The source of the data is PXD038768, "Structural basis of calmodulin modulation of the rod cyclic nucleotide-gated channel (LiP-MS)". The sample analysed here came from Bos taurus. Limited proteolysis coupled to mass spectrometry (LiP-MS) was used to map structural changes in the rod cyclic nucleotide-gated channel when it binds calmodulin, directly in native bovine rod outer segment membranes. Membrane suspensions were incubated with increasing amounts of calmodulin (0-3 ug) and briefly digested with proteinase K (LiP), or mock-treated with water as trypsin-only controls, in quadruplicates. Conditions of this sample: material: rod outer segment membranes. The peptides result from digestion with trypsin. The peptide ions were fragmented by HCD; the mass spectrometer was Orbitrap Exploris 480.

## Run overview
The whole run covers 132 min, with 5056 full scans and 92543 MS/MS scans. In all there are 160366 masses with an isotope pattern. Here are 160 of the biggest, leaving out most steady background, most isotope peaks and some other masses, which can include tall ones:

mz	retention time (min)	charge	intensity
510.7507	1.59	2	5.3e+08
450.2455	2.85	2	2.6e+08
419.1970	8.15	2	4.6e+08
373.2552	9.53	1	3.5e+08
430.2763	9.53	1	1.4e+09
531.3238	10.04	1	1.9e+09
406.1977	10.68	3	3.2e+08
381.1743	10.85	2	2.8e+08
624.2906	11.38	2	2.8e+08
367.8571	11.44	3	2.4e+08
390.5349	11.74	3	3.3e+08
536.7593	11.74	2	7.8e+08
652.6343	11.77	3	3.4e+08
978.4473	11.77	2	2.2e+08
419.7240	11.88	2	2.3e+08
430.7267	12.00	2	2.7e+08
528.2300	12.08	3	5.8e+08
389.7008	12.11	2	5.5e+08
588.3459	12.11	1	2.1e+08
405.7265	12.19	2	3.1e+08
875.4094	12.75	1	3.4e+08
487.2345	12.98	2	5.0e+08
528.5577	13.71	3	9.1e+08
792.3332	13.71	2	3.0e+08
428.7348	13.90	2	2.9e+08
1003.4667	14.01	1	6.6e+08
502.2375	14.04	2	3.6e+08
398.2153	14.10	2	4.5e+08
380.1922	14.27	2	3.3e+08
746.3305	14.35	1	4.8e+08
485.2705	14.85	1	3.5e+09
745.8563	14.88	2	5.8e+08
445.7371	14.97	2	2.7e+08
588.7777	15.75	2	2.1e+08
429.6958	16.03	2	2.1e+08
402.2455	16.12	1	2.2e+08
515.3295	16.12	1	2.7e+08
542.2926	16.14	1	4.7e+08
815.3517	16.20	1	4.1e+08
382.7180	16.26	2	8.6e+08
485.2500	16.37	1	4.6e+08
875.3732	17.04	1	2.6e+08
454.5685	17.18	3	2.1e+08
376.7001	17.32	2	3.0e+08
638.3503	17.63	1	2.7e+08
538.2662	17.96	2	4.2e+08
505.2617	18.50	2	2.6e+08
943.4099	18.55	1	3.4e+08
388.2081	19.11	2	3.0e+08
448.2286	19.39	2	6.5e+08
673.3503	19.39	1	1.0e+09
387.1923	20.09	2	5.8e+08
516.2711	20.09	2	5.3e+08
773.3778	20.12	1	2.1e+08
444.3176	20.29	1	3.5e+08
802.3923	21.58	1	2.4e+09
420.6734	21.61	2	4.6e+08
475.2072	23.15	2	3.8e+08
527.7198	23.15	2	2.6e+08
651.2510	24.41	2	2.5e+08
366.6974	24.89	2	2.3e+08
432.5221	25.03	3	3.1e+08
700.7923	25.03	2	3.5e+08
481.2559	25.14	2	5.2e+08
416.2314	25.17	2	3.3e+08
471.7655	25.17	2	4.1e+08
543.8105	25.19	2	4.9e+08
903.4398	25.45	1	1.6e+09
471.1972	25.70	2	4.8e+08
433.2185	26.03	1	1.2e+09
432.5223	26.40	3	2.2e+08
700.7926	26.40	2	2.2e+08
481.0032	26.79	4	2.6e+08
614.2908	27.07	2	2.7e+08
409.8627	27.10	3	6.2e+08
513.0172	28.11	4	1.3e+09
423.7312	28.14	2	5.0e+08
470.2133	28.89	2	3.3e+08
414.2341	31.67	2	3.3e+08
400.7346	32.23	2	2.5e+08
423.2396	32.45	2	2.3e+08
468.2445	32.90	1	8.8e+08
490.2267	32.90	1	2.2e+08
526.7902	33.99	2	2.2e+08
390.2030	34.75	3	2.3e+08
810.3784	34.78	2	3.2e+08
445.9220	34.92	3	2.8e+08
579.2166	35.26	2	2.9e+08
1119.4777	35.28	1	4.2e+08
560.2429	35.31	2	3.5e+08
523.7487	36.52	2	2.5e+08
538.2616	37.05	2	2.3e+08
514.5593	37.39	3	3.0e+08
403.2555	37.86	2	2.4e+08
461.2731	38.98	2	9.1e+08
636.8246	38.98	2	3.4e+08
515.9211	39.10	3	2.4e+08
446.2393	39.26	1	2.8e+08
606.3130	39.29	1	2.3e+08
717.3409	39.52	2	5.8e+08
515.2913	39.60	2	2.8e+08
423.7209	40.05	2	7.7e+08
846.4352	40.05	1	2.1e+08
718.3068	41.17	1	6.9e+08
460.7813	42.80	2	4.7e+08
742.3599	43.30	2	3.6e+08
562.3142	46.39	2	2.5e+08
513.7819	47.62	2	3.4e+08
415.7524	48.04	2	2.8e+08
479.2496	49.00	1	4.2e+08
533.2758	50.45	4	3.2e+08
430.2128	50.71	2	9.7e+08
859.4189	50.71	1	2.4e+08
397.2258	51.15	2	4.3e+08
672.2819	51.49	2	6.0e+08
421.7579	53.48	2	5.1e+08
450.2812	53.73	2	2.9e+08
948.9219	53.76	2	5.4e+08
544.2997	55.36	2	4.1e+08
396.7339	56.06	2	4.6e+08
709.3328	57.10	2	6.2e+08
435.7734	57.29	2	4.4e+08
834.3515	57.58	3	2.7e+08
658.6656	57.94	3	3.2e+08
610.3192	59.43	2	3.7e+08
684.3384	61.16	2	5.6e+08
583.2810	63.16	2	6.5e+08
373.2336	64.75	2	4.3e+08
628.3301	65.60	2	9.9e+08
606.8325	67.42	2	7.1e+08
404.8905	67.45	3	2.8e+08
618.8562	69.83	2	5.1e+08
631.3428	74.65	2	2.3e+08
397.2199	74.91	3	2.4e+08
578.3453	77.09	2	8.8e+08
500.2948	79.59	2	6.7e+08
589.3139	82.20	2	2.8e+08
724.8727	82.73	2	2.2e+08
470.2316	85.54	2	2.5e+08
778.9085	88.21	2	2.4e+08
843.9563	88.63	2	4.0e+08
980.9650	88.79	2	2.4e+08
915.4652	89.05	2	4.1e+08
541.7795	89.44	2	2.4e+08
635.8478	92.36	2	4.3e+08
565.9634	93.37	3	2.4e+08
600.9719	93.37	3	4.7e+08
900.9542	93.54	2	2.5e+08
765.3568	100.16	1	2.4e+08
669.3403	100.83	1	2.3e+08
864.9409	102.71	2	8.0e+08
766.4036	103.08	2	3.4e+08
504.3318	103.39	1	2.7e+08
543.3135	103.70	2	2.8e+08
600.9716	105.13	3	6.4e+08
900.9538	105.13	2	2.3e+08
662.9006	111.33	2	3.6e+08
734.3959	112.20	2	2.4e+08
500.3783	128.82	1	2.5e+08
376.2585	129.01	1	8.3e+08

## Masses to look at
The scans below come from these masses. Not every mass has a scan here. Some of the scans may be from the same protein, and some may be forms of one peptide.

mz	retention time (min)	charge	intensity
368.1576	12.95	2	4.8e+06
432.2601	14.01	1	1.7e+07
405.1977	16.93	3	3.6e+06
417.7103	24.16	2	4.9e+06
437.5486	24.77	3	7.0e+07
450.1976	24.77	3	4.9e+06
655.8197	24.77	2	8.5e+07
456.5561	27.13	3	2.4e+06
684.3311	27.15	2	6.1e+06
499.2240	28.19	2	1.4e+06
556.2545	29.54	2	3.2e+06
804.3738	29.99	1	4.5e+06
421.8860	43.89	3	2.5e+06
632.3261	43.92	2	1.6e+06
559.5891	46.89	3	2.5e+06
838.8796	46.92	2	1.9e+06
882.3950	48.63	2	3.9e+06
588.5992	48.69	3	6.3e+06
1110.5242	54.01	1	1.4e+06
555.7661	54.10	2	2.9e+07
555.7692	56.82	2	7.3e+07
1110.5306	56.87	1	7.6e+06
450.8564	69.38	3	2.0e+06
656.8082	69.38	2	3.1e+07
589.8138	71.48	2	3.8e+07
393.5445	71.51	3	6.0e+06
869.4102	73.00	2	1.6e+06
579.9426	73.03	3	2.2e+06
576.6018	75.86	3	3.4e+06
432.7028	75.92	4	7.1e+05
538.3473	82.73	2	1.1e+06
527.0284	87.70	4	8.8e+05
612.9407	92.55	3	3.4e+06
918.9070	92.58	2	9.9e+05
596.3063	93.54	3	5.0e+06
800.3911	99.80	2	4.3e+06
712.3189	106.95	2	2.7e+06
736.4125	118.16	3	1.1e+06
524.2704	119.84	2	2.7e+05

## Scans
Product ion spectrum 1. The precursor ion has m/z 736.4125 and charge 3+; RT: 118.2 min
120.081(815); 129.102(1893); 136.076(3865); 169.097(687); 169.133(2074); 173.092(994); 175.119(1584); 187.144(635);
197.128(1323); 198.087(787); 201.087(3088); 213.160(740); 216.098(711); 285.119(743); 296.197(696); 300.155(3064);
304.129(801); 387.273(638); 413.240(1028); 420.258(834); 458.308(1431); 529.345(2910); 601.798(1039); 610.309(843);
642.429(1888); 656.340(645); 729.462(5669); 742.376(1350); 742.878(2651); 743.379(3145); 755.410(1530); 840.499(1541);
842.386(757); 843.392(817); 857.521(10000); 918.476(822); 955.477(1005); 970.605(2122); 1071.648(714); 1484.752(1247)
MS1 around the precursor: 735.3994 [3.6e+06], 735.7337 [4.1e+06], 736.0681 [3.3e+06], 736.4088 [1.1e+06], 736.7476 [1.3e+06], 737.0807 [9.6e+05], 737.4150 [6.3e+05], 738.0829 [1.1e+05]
Identified fragments: 175.119 y1, 387.273 y3, 458.308 y4, 529.345 y5, 642.429 y6, 729.462 y7, 857.521 y8, 970.605 y9, 1071.648 y10, 840.499 y8-NH3, 420.258 y8-H2O++, 656.340 b5-NH3, 755.410 b6-NH3, 918.476 b7-NH3, 610.309 b10-H2O++, 169.133 internal-PV-CO, 197.128 internal-PV, 198.087 internal-NT-H2O, 213.160 internal-IV, 216.098 internal-NT, 296.197 internal-PVV, 136.076 immonium Y
Peptide call: QYK(+57.02)PVVYSNTIQSLAAIVR
Certainty: very weak, 35%
Lower-ranked matches: (+57.02)-QYKPVVYSNTIQSLAAIVR (very weak, 20%)
Positional isomers that this scan does not fully resolve.

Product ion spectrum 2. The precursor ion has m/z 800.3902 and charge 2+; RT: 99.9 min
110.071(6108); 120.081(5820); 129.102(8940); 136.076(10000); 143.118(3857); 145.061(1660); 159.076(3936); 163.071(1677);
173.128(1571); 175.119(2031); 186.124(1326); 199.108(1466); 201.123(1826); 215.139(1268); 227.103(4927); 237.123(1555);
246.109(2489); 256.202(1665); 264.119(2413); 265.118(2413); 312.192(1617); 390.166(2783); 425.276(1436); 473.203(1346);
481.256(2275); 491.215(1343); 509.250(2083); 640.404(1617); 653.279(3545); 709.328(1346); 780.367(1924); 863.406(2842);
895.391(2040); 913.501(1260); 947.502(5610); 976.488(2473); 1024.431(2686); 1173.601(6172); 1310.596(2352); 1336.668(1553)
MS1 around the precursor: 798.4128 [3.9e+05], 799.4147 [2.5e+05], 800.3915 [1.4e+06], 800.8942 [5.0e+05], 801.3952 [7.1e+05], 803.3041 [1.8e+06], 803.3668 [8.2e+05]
Identified fragments: 163.071 y2, 264.119 y3, 653.279 y6, 640.404 b6, 947.502 b8, 1173.601 b10, 1336.668 b11, 145.061 y2-H2O, 246.109 y3-H2O, 199.108 b2-NH3, 312.192 internal-PLT, 390.166 internal-PEY, 425.276 internal-PLTI, 491.215 internal-PEYT, 120.081 immonium F, 136.076 immonium Y
Peptide call: KSPLTIC(+57.02)FPEYTGS
Certainty: strong, 90%
Lower-ranked matches: none close

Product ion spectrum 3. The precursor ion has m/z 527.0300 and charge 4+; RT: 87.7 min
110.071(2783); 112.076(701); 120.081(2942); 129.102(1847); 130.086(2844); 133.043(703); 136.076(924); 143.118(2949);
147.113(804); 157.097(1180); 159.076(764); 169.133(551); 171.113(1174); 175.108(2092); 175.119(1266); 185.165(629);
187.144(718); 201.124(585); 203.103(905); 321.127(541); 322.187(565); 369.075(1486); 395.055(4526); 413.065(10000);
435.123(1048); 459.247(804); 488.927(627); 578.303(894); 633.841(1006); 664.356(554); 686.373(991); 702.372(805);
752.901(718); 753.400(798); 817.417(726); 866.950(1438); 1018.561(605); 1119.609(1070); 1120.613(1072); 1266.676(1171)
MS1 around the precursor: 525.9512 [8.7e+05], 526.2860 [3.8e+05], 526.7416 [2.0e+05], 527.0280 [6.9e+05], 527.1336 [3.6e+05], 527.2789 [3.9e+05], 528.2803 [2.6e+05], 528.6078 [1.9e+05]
Identified fragments: 175.119 y1, 322.187 y2, 459.247 y3, 686.373 y5, 1018.561 y7, 1119.609 y8, 1266.676 y9, 633.841 y9++, 752.901 y11++, 817.417 y12++, 866.950 y13++, 578.303 y13+++, 203.103 b2, 702.372 b7, 175.108 a2, 110.071 immonium H, 120.081 immonium F, 753.400 y11++ iso1, 1120.613 y8 iso1
Peptide call: TTGIVETHFTFK(+57.02)NLHFR
Certainty: moderate, 70%
Lower-ranked matches: none close

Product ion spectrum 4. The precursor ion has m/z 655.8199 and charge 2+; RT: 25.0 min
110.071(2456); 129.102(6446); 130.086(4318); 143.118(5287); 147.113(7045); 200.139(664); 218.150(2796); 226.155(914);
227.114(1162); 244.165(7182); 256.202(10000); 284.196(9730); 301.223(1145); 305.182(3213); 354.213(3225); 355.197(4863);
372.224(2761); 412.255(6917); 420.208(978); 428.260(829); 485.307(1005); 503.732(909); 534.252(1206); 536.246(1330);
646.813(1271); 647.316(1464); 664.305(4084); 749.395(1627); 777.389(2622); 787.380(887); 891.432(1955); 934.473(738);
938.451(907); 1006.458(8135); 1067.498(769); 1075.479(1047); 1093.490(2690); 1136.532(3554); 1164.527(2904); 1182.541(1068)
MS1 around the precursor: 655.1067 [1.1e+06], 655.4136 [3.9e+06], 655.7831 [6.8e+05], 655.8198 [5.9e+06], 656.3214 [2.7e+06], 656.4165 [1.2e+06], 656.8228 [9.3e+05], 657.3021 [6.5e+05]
Identified fragments: 147.113 y1, 218.150 y2, 305.182 y3, 420.208 y4, 534.252 y5, 938.451 y8, 1067.498 y9, 536.246 b4, 664.305 b5, 777.389 b6, 891.432 b7, 1006.458 b8, 503.732 b8++, 1093.490 b9, 1164.527 b10, 129.102 y1-H2O, 130.086 y1-NH3, 200.139 y2-H2O, 227.114 b2-NH3, 1075.479 b9-H2O, 749.395 a6, 1136.532 a10, 646.813 p-H2O++, 647.316 p-H2O++ iso1
Peptide call: SREYQLNDSAK
Certainty: very strong, 99%
Lower-ranked matches: none close

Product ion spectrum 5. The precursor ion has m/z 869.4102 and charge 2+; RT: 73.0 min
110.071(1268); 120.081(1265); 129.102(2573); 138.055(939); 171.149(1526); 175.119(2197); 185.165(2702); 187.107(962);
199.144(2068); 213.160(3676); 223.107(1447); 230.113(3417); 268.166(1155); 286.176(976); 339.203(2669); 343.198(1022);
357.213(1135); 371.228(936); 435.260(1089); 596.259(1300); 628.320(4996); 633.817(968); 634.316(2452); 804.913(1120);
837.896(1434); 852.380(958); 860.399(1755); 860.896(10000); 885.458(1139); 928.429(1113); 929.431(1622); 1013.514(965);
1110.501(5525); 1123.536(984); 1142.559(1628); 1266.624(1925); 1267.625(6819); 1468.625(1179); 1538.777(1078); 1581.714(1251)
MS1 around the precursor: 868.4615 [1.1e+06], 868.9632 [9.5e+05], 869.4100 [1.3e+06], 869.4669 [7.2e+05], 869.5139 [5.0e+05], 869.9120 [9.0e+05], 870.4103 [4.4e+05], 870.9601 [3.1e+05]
Identified fragments: 175.119 y1, 596.259 y4, 1110.501 y9, 1468.625 y12, 1581.714 y13, 628.320 b5, 885.458 b8, 1013.514 b9, 1142.559 b10, 860.399 p-H2O++, 860.896 p-NH3++, 120.081 immonium F
Peptide call: RLWGDSGIQEC(+57.02)FNR
Certainty: very strong, 99%
Lower-ranked matches: none close

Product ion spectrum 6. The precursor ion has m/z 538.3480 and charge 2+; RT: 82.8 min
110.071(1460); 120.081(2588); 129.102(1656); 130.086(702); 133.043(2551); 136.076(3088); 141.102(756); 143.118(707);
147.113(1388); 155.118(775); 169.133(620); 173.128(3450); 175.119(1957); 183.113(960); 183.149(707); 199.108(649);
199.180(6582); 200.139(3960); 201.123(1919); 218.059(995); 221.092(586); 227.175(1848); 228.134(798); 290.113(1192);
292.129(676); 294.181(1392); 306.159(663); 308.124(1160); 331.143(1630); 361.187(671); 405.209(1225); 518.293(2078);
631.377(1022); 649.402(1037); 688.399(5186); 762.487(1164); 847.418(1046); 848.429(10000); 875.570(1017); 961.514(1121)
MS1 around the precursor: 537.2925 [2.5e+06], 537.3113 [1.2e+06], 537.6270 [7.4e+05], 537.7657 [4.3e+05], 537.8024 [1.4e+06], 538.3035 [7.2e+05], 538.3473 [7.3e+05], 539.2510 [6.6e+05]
Identified fragments: 147.113 y1, 649.402 y5, 762.487 y6, 875.570 y7, 201.123 b2, 129.102 y1-H2O, 130.086 y1-NH3, 183.113 b2-H2O, 173.128 a2, 120.081 immonium F
Peptide call: SIILFLNKK
Certainty: weak, 40%
Lower-ranked matches: SLILFLNKK (weak, 40%)
I/L variants: identical fragment masses.

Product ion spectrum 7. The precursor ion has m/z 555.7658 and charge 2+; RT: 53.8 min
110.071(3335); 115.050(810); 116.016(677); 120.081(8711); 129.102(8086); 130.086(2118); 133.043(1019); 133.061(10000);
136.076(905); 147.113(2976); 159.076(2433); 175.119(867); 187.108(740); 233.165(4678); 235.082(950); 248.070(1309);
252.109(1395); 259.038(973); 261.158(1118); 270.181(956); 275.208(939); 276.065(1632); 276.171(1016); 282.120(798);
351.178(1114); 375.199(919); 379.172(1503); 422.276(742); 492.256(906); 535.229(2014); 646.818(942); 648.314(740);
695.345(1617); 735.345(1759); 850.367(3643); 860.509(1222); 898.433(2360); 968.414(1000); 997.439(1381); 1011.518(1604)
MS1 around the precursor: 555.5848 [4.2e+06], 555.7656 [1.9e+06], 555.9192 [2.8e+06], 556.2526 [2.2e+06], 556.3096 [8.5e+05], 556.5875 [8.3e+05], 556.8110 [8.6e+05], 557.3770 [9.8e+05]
Identified fragments: 147.113 y1, 375.199 y3, 535.229 y4, 648.314 y5, 735.345 y6, 997.439 y8, 261.158 b2, 129.102 y1-H2O, 130.086 y1-NH3, 233.165 a2, 120.081 immonium F, 133.043 immonium C(cam)
Peptide call: LFDSIC(+57.02)NNK
Certainty: very strong, 99%
Lower-ranked matches: none close

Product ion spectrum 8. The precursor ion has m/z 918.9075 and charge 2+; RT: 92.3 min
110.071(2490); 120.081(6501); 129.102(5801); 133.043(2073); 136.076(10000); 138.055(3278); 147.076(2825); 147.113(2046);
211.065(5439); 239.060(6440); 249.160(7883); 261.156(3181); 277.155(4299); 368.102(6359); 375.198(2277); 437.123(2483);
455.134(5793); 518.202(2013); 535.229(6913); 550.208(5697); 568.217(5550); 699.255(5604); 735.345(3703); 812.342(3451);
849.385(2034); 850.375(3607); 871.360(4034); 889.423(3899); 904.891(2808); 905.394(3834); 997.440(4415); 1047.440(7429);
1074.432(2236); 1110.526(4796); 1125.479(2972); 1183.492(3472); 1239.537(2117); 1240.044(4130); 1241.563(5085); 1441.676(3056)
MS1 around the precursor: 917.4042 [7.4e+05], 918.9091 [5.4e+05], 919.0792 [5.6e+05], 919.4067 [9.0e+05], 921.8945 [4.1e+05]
Compared with scan 7, this peptide measures about 726.28 Da heavier. Recurring here: scan 7's y1, y3, y4, y6 and y8.
Identified fragments: 147.113 y1, 261.156 y2, 375.198 y3, 535.229 y4, 735.345 y6, 850.375 y7, 997.440 y8, 1110.526 y9, 1241.563 y10, 1441.676 y12, 129.102 y1-H2O, 518.202 y4-NH3, 110.071 immonium H, 120.081 immonium F, 133.043 immonium C(cam)
Peptide call: M(+15.99)HE(-18.01)SLMLFDSIC(+57.02)NNK
Certainty: strong, 85%
Lower-ranked matches: none close

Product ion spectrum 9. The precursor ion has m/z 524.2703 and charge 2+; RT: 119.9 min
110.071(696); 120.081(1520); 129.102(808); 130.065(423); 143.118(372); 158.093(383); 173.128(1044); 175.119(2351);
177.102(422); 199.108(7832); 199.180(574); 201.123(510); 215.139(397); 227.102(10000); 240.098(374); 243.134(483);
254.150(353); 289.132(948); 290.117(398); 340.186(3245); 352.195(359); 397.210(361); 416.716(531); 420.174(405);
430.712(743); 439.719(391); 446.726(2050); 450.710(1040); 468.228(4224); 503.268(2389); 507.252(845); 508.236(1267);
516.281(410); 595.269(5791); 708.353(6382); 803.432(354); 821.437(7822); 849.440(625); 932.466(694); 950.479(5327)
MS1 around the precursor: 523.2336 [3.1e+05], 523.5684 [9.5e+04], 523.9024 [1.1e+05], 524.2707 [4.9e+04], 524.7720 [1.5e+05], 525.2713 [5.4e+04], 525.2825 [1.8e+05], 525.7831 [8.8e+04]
Identified fragments: 175.119 y1, 508.236 y4, 595.269 y5, 708.353 y6, 821.437 y7, 950.479 y8, 227.102 b2, 340.186 b3, 158.093 y1-NH3, 289.132 y2-NH3, 420.174 y3-NH3, 803.432 y7-H2O, 932.466 y8-H2O, 199.108 a2, 173.128 internal-LS-CO, 201.123 internal-LS, 215.139 internal-EL-CO, 243.134 internal-EL, 290.117 internal-SAM
Peptide call: PELLSAMMR
Certainty: very strong, 99%
Lower-ranked matches: none close

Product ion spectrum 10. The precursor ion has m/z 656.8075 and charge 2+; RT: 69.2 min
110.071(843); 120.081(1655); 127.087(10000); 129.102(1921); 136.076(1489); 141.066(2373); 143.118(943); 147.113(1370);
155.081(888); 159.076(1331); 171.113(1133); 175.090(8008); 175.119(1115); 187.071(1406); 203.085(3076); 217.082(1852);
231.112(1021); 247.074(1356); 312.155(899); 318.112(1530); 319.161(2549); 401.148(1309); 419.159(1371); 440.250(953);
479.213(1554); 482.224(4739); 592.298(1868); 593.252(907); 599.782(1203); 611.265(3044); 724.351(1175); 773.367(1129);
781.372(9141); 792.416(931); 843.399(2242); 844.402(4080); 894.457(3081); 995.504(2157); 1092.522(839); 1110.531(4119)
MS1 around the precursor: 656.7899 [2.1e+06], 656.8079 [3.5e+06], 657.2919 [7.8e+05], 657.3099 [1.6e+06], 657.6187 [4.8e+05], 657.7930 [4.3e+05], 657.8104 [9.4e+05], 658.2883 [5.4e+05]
Identified fragments: 147.113 y1, 319.161 y3, 482.224 y4, 611.265 y5, 724.351 y6, 781.372 y7, 894.457 y8, 995.504 y9, 1110.531 y10, 203.085 b2, 318.112 b3, 419.159 b4, 129.102 y1-H2O, 593.252 y5-H2O, 1092.522 y10-H2O, 401.148 b4-H2O, 175.090 a2, 143.118 internal-LG-CO, 171.113 internal-LG, 217.082 internal-DT, 247.074 internal-MD, 136.076 immonium Y
Peptide call: AMDTLGIEYGDK
Certainty: very strong, 99%
Lower-ranked matches: none close

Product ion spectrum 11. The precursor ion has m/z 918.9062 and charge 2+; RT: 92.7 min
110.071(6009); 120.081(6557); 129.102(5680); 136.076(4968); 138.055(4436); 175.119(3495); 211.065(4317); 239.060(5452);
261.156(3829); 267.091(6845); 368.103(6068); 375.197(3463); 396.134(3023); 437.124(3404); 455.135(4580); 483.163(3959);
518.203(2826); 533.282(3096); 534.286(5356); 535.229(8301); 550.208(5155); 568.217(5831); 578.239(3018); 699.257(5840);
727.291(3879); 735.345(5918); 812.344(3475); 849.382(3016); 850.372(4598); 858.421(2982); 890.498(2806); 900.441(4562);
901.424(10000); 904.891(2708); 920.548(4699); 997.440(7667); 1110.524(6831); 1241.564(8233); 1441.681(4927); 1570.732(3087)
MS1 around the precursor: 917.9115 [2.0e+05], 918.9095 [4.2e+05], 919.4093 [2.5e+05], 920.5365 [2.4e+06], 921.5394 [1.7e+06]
The same neutral mass and time as scan 8, whose y3, y4, y6, y7, y8, y9, y10 and y12 recur. So it is probably the same peptide, although on its own this scan gives no match.
Identified fragments: nothing assigned
Peptide call: no peptide assigned

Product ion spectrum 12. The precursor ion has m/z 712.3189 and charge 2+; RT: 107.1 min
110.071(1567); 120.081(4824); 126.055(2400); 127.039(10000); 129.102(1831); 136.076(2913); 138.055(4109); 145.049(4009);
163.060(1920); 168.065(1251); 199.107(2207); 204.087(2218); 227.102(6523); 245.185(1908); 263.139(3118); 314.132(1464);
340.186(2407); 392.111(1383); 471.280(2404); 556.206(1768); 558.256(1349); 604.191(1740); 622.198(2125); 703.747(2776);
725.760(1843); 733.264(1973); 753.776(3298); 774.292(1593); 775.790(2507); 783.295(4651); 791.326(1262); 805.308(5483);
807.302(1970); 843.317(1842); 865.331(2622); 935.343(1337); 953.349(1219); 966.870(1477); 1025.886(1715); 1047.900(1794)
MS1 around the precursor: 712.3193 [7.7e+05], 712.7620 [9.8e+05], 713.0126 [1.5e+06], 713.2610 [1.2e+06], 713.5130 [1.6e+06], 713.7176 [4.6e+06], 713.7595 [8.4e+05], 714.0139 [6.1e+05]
Identified fragments: 245.185 y2, 471.280 y4, 392.111 b3, 622.198 b5, 953.349 b8, 604.191 b5-H2O, 935.343 b8-H2O, 120.081 immonium F
Peptide call: M(+15.99)EDTEPFSPELL
Certainty: moderate, 75%
Lower-ranked matches: none close

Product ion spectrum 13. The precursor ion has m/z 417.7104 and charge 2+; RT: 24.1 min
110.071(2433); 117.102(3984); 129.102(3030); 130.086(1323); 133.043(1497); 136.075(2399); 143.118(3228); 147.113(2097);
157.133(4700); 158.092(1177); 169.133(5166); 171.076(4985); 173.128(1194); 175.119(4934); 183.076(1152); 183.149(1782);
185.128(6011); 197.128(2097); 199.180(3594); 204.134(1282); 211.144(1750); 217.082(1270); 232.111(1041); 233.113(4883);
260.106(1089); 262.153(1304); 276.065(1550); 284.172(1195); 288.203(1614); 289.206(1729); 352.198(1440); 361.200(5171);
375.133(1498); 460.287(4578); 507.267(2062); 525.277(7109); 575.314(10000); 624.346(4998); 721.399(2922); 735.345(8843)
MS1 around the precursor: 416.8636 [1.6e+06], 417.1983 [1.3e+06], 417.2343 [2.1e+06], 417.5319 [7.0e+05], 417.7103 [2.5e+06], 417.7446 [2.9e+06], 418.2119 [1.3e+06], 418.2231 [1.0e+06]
Identified fragments: 175.119 y1, 262.153 y2, 460.287 y4, 575.314 y5, 735.345 y6, 260.106 b2, 375.133 b3, 158.092 y1-NH3, 232.111 a2, 133.043 immonium C(cam)
Peptide call: VC(+57.02)DVVSR
Certainty: very strong, 98%
Lower-ranked matches: none close

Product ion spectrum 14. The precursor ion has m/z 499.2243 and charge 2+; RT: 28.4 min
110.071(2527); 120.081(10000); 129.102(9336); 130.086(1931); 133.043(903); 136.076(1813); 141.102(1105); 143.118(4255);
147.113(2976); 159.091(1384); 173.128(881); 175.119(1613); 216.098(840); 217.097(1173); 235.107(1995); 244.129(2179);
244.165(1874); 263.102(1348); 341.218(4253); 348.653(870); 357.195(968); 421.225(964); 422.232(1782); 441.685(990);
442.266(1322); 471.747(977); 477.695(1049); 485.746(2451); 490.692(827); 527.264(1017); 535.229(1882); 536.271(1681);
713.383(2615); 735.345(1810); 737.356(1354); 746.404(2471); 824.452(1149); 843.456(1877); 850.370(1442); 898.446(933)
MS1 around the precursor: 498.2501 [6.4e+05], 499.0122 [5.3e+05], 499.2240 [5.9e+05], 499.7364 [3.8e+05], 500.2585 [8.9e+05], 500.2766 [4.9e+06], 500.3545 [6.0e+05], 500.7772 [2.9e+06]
Relative to scan 7, this peptide measures about 113.08 Da lighter. Shared peaks include that scan's y1, y4 and y6.
Identified fragments: 147.113 y1, 535.229 y4, 735.345 y6, 850.370 y7, 263.102 b2, 129.102 y1-H2O, 130.086 y1-NH3, 244.129 y2-NH3, 235.107 a2, 120.081 immonium F, 133.043 immonium C(cam)
Peptide call: FDSIC(+57.02)NNK
Certainty: very strong, 98%
Lower-ranked matches: none close

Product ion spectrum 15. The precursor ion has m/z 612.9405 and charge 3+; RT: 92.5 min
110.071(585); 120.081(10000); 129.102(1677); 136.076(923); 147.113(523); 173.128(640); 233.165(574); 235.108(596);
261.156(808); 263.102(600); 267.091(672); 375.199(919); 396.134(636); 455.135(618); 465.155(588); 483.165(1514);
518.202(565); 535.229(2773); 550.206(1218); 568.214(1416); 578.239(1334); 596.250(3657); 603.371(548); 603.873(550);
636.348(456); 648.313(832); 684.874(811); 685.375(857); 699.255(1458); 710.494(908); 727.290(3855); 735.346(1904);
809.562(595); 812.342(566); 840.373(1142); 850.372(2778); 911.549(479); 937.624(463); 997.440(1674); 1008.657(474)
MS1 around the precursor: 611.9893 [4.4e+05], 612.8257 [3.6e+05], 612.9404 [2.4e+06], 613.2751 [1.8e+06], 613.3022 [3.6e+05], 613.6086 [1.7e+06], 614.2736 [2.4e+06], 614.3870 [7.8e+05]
The same neutral mass as scan 8, at another charge and at about the same time. The peaks in common include that scan's y1, y2, y3, y4, y6, y7 and y8.
Identified fragments: 147.113 y1, 261.156 y2, 375.199 y3, 535.229 y4, 648.313 y5, 735.346 y6, 850.372 y7, 997.440 y8, 396.134 b3, 483.165 b4, 596.250 b5, 727.290 b6, 840.373 b7, 129.102 y1-H2O, 518.202 y4-NH3, 267.091 b2-H2O, 465.155 b4-H2O, 578.239 b5-H2O, 235.108 internal-FD-CO, 263.102 internal-FD, 110.071 immonium H, 120.081 immonium F
Peptide call: M(+15.99)HE(-18.01)SLMLFDSIC(+57.02)NNK
Certainty: weak, 60%
Lower-ranked matches: M(+15.99)HES(-18.01)LMLFDSIC(+57.02)NNK (very weak, 15%)
Positional isomers that this scan does not fully resolve.

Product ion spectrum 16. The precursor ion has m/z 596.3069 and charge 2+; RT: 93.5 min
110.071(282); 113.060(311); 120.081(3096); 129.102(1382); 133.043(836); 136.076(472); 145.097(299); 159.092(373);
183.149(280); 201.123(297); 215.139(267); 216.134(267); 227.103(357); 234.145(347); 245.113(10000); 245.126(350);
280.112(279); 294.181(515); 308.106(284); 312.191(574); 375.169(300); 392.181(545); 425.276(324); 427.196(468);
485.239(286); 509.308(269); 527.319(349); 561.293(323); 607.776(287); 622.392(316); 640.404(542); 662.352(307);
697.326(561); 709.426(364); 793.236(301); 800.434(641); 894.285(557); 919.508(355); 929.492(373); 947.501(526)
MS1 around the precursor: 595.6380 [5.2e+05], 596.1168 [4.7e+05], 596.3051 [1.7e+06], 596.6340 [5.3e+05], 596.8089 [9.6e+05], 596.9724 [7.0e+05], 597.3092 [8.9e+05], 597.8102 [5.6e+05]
Against scan 2, this peptide measures about 408.17 Da lighter. Shared peaks include that scan's b6 and b8. Shifted by that mass: scan 2's y6 to 245.113 (y2 here).
Identified fragments: 245.113 y2, 392.181 y3, 216.134 b2, 527.319 b5, 640.404 b6, 800.434 b7, 947.501 b8, 227.103 y2-H2O, 509.308 b5-H2O, 622.392 b6-H2O, 312.191 b6-NH3++, 929.492 b8-H2O, 919.508 a8, 215.139 internal-LT, 245.126 internal-FP, 280.112 internal-C(+57.02)F-CO, 308.106 internal-C(+57.02)F, 375.169 internal-TIC(+57.02), 425.276 internal-PLTI, 120.081 immonium F, 133.043 immonium C(cam)
Peptide call: KSPLTIC(+57.02)FPE
Certainty: very strong, 99%
Lower-ranked matches: none close

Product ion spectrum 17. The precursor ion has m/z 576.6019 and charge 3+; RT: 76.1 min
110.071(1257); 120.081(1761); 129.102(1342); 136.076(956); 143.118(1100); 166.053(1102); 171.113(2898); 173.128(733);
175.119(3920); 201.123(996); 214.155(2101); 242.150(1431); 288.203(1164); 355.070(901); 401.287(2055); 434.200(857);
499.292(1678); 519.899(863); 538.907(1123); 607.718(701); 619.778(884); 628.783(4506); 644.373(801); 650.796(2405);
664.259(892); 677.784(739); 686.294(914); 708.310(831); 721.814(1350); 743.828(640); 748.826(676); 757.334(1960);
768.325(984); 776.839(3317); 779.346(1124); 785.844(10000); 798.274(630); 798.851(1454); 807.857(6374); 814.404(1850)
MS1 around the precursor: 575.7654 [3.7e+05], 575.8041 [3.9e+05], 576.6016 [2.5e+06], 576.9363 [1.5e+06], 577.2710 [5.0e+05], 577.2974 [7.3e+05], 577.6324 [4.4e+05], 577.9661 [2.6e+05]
Identified fragments: 175.119 y1, 288.203 y2, 401.287 y3, 644.373 y5, 708.310 y11++, 743.828 y12++, 779.346 y13++, 519.899 y13+++, 807.857 y14++, 538.907 y14+++, 171.113 b2, 242.150 b3, 499.292 y4-NH3, 798.851 y14-H2O++, 143.118 a2, 214.155 a3, 136.076 immonium Y
Peptide call: IGAADYQPTEQDILR, carrying a calcium ion in place of two protons (+37.947 Da) at an undetermined site
Certainty: strong, 90%
Lower-ranked matches: none close

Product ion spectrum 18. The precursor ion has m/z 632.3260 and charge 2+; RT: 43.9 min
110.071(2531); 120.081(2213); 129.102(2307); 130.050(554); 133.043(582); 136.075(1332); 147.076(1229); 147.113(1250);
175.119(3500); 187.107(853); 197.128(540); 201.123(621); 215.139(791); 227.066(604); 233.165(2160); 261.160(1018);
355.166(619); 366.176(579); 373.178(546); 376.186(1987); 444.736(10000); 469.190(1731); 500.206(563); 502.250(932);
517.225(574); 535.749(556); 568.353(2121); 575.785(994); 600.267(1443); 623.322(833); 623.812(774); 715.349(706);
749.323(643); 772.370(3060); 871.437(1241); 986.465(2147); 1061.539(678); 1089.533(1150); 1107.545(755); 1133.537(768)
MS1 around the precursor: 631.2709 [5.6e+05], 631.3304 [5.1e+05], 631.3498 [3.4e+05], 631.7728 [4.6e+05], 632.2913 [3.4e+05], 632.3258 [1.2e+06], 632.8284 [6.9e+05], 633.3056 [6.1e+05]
Identified fragments: 175.119 y1, 444.736 y8++, 502.250 y9++, 575.785 y10++, 261.160 b2, 376.186 b3, 1089.533 b10, 715.349 y6-NH3, 772.370 y7-NH3, 871.437 y8-NH3, 986.465 y9-NH3, 1133.537 y10-NH3, 233.165 a2, 1061.539 a10, 623.322 p-H2O++, 623.812 p-NH3++, 120.081 immonium F
Peptide call: LFDVGGQRSER
Certainty: strong, 90%
Lower-ranked matches: none close

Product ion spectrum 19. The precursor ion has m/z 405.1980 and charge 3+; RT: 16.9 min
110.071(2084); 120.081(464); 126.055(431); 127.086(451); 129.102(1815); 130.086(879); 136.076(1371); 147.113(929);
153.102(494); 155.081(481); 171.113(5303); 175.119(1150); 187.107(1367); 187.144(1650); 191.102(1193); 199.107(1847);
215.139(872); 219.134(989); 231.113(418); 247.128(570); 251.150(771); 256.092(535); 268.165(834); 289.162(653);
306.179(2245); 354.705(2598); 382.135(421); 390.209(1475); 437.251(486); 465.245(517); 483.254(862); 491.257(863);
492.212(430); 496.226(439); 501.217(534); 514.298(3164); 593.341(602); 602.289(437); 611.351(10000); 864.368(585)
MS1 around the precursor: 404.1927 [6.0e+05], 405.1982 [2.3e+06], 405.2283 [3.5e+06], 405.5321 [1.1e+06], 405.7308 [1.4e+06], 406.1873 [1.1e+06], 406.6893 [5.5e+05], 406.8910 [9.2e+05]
Identified fragments: 175.119 y1, 289.162 y2, 390.209 y3, 491.257 y4, 864.368 y7, 501.217 y8++, 602.289 y5-H2O, 492.212 y8-H2O++, 110.071 immonium H
Peptide call: VLHEDETTNR
Certainty: strong, 95%
Lower-ranked matches: none close

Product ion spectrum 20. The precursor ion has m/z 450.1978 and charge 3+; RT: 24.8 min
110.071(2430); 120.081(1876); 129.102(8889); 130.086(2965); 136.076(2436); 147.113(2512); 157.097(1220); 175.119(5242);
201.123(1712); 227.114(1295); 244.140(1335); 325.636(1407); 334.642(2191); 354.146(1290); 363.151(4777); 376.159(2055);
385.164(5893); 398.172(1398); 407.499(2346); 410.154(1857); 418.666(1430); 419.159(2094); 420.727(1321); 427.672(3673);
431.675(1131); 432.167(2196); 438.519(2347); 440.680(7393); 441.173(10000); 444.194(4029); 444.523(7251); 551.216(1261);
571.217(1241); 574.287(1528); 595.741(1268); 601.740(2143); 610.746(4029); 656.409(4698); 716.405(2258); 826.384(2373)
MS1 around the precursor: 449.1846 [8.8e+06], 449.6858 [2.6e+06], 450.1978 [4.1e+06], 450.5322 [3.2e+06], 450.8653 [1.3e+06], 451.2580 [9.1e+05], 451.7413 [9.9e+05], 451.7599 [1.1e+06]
Identified fragments: nothing assigned
Peptide call: no reliable match

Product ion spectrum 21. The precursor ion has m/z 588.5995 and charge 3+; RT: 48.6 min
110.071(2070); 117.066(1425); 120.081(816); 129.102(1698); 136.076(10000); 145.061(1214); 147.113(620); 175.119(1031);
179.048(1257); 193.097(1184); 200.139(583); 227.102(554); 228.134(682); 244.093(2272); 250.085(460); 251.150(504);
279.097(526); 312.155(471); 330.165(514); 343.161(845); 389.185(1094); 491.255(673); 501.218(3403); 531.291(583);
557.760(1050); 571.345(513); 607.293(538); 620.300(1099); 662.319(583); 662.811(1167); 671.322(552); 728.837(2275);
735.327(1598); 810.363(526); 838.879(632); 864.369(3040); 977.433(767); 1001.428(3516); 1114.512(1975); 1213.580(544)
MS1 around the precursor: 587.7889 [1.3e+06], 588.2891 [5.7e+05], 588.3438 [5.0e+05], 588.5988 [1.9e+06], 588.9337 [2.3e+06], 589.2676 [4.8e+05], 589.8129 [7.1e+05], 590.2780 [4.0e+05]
Relative to scan 19, this peptide measures about 550.20 Da heavier. The peaks in common include scan 19's y1, y4, y7 and y8++.
Identified fragments: 175.119 y1, 491.255 y4, 620.300 y5, 735.327 y6, 864.369 y7, 1001.428 y8, 501.218 y8++, 1114.512 y9, 557.760 y9++, 1213.580 y10, 607.293 y10++, 671.322 y11++, 728.837 y12++, 810.363 y13++, 838.879 y14++, 145.061 b2, 662.319 y11-H2O++, 662.811 y11-NH3++, 117.066 a2, 200.139 internal-QV-CO, 228.134 internal-QV, 244.093 internal-DQ, 251.150 internal-LH, 279.097 internal-YD, 343.161 internal-DQV, 110.071 immonium H, 136.076 immonium Y
Peptide call: SGYDQVLHEDETTNR
Certainty: very strong, 99%
Lower-ranked matches: none close

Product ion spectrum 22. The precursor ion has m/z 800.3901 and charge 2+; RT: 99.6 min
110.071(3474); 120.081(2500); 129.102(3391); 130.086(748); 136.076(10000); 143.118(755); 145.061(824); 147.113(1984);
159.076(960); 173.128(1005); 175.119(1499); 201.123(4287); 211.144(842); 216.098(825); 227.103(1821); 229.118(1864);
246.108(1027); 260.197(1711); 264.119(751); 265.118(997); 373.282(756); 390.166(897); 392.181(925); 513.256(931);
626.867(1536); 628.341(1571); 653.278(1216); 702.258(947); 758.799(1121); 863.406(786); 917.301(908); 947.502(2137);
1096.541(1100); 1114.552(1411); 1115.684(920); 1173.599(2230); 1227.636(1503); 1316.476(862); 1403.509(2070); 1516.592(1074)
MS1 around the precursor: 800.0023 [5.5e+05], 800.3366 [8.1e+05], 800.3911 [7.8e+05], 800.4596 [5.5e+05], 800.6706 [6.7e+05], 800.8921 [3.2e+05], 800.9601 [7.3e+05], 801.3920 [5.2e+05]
The same precursor as scan 2 and at about the same time. The peaks in common include scan 2's b8, b10, y3 and y6.
Identified fragments: 264.119 y3, 653.278 y6, 947.502 b8, 1173.599 b10, 145.061 y2-H2O, 246.108 y3-H2O, 390.166 internal-PEY, 120.081 immonium F, 136.076 immonium Y
Peptide call: KSPLTIC(+57.02)FPEYTGS
Certainty: weak, 60%
Lower-ranked matches: none close

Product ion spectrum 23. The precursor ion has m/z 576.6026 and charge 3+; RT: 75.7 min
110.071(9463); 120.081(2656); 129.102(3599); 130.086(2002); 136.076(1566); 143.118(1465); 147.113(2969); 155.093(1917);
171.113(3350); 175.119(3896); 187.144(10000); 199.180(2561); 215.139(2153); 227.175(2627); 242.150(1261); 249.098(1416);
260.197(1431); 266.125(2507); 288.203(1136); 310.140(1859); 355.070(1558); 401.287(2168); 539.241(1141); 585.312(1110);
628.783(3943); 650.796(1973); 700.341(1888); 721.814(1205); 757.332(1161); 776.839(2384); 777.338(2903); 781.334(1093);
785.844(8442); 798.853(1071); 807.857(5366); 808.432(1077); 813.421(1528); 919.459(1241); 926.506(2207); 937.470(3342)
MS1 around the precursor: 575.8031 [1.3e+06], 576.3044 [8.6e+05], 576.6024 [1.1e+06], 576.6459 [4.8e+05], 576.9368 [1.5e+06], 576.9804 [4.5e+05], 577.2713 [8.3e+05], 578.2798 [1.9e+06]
The same precursor as scan 17 and at about the same time. A modification may sit on another residue here, which would move the fragments between the two sites. Shared peaks include that scan's b2, b3, y1, y2, y3 and y14++.
Identified fragments: 175.119 y1, 288.203 y2, 401.287 y3, 650.796 y10++, 807.857 y14++, 171.113 b2, 242.150 b3, 798.853 y14-H2O++, 143.118 a2, 136.076 immonium Y
Peptide call: IGAADYQPTEQDILR, carrying a calcium ion in place of two protons (+37.947 Da) at an undetermined site
Certainty: strong, 90%
Lower-ranked matches: none close

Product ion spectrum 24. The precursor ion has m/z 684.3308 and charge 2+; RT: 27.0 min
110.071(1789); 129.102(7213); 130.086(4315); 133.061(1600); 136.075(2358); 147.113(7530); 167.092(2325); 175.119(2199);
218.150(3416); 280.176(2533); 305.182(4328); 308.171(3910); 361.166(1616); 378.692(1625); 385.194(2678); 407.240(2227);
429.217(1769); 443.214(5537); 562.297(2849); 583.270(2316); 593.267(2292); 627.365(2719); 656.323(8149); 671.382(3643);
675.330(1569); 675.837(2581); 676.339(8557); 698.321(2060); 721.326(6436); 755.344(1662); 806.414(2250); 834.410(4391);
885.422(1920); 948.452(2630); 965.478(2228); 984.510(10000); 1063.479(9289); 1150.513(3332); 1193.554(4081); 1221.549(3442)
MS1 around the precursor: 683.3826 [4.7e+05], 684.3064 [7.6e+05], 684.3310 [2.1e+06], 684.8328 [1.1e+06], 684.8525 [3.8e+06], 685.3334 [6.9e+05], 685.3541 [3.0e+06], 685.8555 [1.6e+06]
Identified fragments: 147.113 y1, 218.150 y2, 305.182 y3, 593.267 b4, 721.326 b5, 361.166 b5++, 834.410 b6, 948.452 b7, 1063.479 b8, 1150.513 b9, 1221.549 b10, 129.102 y1-H2O, 130.086 y1-NH3, 806.414 a6, 1193.554 a10, 675.330 p-H2O++, 136.075 immonium Y, 675.837 p-H2O++ iso1
Peptide call: SRE(+57.02)YQLNDSAK
Certainty: very weak, 25%
Lower-ranked matches: (+57.02)-SREYQLNDSAK (very weak, 25%)
Positional isomers that this scan does not fully resolve.

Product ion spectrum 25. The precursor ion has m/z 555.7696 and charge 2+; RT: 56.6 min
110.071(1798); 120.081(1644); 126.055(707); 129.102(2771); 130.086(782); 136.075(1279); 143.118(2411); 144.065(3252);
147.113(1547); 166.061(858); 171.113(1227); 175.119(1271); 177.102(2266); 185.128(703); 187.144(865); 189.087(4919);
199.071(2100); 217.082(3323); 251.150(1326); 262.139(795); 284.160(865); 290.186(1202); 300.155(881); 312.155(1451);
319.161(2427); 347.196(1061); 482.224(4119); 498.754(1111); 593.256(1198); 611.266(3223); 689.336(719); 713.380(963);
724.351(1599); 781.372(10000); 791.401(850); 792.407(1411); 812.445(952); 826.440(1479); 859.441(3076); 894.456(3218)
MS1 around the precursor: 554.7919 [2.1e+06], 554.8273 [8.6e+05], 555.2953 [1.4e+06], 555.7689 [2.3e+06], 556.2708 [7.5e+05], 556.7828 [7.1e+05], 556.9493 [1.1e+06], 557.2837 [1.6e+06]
Relative to scan 10, the neutral mass is about 202.08 Da lighter. Shared peaks include that scan's y1, y3, y4, y5, y6, y7 and y8. Moved by the same mass: that scan's b4 to 217.082 (b2 here).
Identified fragments: 147.113 y1, 262.139 y2, 319.161 y3, 482.224 y4, 611.266 y5, 724.351 y6, 781.372 y7, 894.456 y8, 217.082 b2, 129.102 y1-H2O, 130.086 y1-NH3, 593.256 y5-H2O, 199.071 b2-H2O, 312.155 b3-H2O, 189.087 a2, 143.118 internal-LG-CO, 171.113 internal-LG, 300.155 internal-GIE, 136.075 immonium Y
Peptide call: DTLGIEYGDK
Certainty: very strong, 99%
Lower-ranked matches: none close

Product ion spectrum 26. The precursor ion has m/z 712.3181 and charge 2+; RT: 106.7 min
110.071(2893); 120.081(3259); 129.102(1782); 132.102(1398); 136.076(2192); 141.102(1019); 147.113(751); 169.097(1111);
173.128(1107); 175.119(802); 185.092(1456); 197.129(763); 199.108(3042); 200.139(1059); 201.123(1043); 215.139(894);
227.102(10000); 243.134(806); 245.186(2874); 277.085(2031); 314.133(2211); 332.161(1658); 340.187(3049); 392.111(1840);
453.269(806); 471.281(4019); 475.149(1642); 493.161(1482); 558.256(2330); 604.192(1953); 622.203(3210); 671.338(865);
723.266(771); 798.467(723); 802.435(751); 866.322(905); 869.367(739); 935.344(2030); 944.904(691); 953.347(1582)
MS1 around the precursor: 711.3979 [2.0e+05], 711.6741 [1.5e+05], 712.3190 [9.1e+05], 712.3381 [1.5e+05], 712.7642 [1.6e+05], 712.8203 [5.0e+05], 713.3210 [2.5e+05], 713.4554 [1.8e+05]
Identified fragments: 132.102 y1, 245.186 y2, 471.281 y4, 802.435 y7, 277.085 b2, 392.111 b3, 493.161 b4, 622.203 b5, 866.322 b7, 953.347 b8, 453.269 y4-H2O, 475.149 b4-H2O, 604.192 b5-H2O, 935.344 b8-H2O, 185.092 internal-SP, 199.108 internal-EP-CO, 215.139 internal-EL-CO, 227.102 internal-EP, 243.134 internal-EL, 314.133 internal-SPE, 332.161 internal-PFS, 340.187 internal-PEL, 558.256 internal-PFSPE, 671.338 internal-PFSPEL, 120.081 immonium F
Peptide call: M(+15.99)EDTEPFSPELL
Certainty: very strong, 99%
Lower-ranked matches: none close

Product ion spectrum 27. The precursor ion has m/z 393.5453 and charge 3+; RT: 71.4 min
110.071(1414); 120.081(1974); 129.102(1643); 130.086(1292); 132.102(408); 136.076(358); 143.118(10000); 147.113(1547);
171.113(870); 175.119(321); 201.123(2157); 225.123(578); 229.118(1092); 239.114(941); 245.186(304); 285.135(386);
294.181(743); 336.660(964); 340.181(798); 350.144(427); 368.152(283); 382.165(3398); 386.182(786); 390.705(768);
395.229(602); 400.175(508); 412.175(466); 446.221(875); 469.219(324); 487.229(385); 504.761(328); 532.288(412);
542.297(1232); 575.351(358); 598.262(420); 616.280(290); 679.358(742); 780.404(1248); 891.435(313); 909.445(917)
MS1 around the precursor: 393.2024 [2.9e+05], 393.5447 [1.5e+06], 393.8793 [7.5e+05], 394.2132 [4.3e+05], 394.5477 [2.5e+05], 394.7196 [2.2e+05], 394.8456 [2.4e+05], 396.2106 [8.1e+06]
Identified fragments: 147.113 y1, 294.181 y2, 395.229 y3, 542.297 y4, 679.358 y5, 340.181 y5++, 780.404 y6, 390.705 y6++, 909.445 y7, 504.761 y8++, 171.113 b2, 129.102 y1-H2O, 130.086 y1-NH3, 891.435 y7-H2O, 446.221 y7-H2O++, 143.118 a2, 201.123 internal-VE-CO, 229.118 internal-VE, 239.114 internal-TH, 285.135 internal-HF, 386.182 internal-THF, 487.229 internal-THFT, 110.071 immonium H, 120.081 immonium F
Peptide call: GIVETHFTFK
Certainty: very strong, 99%
Lower-ranked matches: none close

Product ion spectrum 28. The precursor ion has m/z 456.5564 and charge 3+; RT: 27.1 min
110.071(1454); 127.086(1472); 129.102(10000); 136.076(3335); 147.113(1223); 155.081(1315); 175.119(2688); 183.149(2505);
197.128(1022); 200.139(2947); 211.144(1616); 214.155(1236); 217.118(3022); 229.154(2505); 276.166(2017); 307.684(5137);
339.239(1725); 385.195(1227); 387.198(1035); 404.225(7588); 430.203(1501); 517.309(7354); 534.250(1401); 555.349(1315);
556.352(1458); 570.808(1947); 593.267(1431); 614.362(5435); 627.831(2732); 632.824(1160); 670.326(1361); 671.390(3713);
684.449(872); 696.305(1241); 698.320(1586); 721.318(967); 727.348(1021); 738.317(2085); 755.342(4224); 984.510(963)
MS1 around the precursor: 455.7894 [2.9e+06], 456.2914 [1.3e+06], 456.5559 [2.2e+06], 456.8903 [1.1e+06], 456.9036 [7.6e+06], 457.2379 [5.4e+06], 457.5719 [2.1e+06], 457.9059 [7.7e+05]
Identified fragments: 147.113 y1, 534.250 y5, 430.203 b3, 593.267 b4, 721.318 b5, 129.102 y1-H2O, 200.139 y2-H2O, 136.076 immonium Y
Peptide call: (+57.02)-SREYQLNDSAK
Certainty: very weak, 20%
Lower-ranked matches: SRE(+57.02)YQLNDSAK (very weak, 10%)
Positional isomers that this scan does not fully resolve.

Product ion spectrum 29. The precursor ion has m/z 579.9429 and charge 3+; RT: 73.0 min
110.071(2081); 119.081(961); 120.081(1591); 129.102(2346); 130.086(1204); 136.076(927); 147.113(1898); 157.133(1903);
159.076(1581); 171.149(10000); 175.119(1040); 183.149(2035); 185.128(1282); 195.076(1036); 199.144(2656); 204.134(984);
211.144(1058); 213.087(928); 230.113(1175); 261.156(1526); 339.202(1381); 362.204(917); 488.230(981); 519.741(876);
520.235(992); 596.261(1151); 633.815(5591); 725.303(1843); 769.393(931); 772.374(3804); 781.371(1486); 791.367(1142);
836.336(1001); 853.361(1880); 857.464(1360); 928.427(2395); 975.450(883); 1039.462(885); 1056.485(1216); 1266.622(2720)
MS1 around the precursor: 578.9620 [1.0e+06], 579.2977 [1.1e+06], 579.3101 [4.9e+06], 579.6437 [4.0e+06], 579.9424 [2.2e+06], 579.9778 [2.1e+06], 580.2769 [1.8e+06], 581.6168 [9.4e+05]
Identified fragments: 175.119 y1, 596.261 y4, 725.303 y5, 853.361 y6, 772.374 b7, 836.336 y6-NH3, 120.081 immonium F
Peptide call: RLWGDSGIQEC(+57.02)FNR
Certainty: strong, 90%
Lower-ranked matches: none close

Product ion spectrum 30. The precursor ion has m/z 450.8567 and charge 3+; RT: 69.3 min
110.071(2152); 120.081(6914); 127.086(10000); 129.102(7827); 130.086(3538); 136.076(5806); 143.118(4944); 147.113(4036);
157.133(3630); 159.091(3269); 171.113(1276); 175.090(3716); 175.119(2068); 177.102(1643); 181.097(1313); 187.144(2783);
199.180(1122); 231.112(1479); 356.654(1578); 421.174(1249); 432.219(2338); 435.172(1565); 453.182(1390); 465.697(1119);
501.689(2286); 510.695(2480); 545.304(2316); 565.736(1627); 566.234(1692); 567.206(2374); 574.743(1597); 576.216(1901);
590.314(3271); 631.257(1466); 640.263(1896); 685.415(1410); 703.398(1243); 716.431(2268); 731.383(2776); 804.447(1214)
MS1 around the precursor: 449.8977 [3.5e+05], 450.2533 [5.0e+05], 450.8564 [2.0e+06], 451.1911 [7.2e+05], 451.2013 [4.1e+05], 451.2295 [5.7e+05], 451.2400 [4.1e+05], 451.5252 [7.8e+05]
Identified fragments: 147.113 y1, 574.743 y10++, 640.263 y11++, 129.102 y1-H2O, 130.086 y1-NH3, 565.736 y10-H2O++, 566.234 y10-NH3++, 631.257 y11-H2O++, 175.090 a2, 136.076 immonium Y
Peptide call: AMDTLGIEYGDK with a calcium ion in place of two protons (+37.947 Da); the site is not settled
Certainty: weak, 40%
Lower-ranked matches: none close

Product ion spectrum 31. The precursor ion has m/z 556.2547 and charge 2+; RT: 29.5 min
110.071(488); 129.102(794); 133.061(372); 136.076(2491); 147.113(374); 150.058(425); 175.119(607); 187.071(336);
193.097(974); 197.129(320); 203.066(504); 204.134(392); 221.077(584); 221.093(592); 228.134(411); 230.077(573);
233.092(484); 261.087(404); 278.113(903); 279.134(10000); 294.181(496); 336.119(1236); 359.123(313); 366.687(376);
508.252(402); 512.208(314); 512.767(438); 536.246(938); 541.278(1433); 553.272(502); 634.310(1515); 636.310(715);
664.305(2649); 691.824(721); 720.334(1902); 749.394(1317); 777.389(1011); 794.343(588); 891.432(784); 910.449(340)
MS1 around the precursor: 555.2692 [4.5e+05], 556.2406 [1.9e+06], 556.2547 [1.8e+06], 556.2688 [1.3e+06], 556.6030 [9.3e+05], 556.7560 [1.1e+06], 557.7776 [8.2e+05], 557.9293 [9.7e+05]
Compared with scan 4, the neutral mass is about 199.13 Da lighter. Shared peaks include scan 4's b4, b5, b6 and b7. Moved by the same mass: scan 4's y4 to 221.077 (y2 here).
Identified fragments: 221.077 y2, 536.246 b4, 664.305 b5, 777.389 b6, 891.432 b7, 203.066 y2-H2O, 508.252 a4, 636.310 a5, 749.394 a6, 136.076 immonium Y
Peptide call: SREYQLNDS
Certainty: very strong, 98%
Lower-ranked matches: none close

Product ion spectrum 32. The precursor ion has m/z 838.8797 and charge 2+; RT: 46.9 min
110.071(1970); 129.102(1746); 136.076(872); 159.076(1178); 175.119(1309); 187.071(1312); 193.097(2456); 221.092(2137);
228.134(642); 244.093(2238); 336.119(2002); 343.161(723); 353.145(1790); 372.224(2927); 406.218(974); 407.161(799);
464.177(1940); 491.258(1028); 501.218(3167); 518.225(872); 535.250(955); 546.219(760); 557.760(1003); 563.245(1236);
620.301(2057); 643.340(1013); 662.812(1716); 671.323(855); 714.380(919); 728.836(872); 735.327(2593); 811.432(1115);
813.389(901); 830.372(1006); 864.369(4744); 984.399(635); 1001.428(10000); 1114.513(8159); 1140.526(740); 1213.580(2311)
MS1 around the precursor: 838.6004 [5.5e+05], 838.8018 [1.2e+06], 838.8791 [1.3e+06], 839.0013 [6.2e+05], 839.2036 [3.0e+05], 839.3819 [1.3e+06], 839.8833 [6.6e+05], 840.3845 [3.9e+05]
Against scan 21, this peptide measures about 87.03 Da lighter. Recurring here: scan 21's y7, y8, y8++, y9, y9++, y10, y11++ and y12++.
Identified fragments: 175.119 y1, 491.258 y4, 620.301 y5, 735.327 y6, 864.369 y7, 1001.428 y8, 501.218 y8++, 1114.513 y9, 557.760 y9++, 1213.580 y10, 671.323 y11++, 728.836 y12++, 221.092 b2, 336.119 b3, 464.177 b4, 563.245 b5, 813.389 b7, 984.399 y8-NH3, 662.812 y11-NH3++, 546.219 b5-NH3, 193.097 a2, 535.250 a5, 830.372 p-NH3++, 228.134 internal-QV, 244.093 internal-DQ, 343.161 internal-DQV, 110.071 immonium H, 136.076 immonium Y
Peptide call: GYDQVLHEDETTNR
Certainty: very strong, 99%
Lower-ranked matches: none close

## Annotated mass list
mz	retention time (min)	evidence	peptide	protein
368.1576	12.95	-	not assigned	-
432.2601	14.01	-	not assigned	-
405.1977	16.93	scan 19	VLHEDETTNR	GNAO1
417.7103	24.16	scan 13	VC(+57.02)DVVSR	GNAO1
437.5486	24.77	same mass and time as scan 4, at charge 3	SREYQLNDSAK	GNAO1
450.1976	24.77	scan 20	not assigned	-
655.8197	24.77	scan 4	SREYQLNDSAK	GNAO1
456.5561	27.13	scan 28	(+57.02)-SREYQLNDSAK (only a guess)	GNAO1, if the peptide is right
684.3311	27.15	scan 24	SRE(+57.02)YQLNDSAK (only a guess)	GNAO1, if the peptide is right
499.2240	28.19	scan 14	FDSIC(+57.02)NNK	GNAO1 (or a close relative)
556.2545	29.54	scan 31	SREYQLNDS	GNAO1 (or a close relative)
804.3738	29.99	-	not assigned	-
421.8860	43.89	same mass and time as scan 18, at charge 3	LFDVGGQRSER	GNAO1
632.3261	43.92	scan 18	LFDVGGQRSER	GNAO1
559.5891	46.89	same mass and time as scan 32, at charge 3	GYDQVLHEDETTNR	GNAO1
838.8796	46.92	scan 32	GYDQVLHEDETTNR	GNAO1
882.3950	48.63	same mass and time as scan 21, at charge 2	SGYDQVLHEDETTNR	GNAO1
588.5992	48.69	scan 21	SGYDQVLHEDETTNR	GNAO1
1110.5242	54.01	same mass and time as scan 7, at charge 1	LFDSIC(+57.02)NNK	GNAO1 (or a close relative)
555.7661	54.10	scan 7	LFDSIC(+57.02)NNK	GNAO1 (or a close relative)
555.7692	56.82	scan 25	DTLGIEYGDK	GNAO1
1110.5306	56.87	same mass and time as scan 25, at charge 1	DTLGIEYGDK	GNAO1
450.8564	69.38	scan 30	AMDTLGIEYGDK, carrying a calcium ion in place of two protons (+37.947 Da) at an undetermined site (only a guess)	GNAO1, if the peptide is right
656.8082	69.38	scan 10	AMDTLGIEYGDK	GNAO1
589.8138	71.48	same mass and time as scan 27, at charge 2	GIVETHFTFK	GNAO1 (or a close relative)
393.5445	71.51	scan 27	GIVETHFTFK	GNAO1 (or a close relative)
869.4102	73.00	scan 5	RLWGDSGIQEC(+57.02)FNR	GNAO1
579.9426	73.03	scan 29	RLWGDSGIQEC(+57.02)FNR	GNAO1
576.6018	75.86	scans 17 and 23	IGAADYQPTEQDILR plus a calcium ion in place of two protons (+37.947 Da), site not determined	GNAO1
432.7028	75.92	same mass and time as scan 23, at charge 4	IGAADYQPTEQDILR and a calcium ion in place of two protons (+37.947 Da), position not fixed by the fragments	GNAO1
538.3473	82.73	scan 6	SIILFLNKK (I or L uncertain)	GNAO1 (or a close relative)
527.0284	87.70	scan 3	TTGIVETHFTFK(+57.02)NLHFR (uncertain)	GNAO1, if the peptide is right
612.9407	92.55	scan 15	M(+15.99)HE(-18.01)SLMLFDSIC(+57.02)NNK (uncertain)	GNAO1, if the peptide is right
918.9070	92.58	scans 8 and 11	M(+15.99)HE(-18.01)SLMLFDSIC(+57.02)NNK	GNAO1
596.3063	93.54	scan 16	KSPLTIC(+57.02)FPE	GNAO1
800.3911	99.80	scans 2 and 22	KSPLTIC(+57.02)FPEYTGS	GNAO1
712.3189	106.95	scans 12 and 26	M(+15.99)EDTEPFSPELL	GNAO1
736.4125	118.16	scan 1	QYK(+57.02)PVVYSNTIQSLAAIVR (only a guess)	GNAO1, if the peptide is right
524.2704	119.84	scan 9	PELLSAMMR	GNAO1

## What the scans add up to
- Scans 2, 4, 5, 6, 7, 8, 9, 10, 13, 14, 16, 17, 18, 19, 21, 23, 25, 26, 27, 29, 31 and 32: 20 peptides of Guanine nucleotide-binding protein G(o) subunit alpha (GNAO1, P08239). These scans cover residues 87-98, 107-154, 163-177, 184-193, 199-209, 229-258, 264-272 and 281-294 of its 354 residues. 5 of the peptides could also come from a close relative. Scans 1, 3, 12, 15, 22, 24, 28 and 30 may belong here too.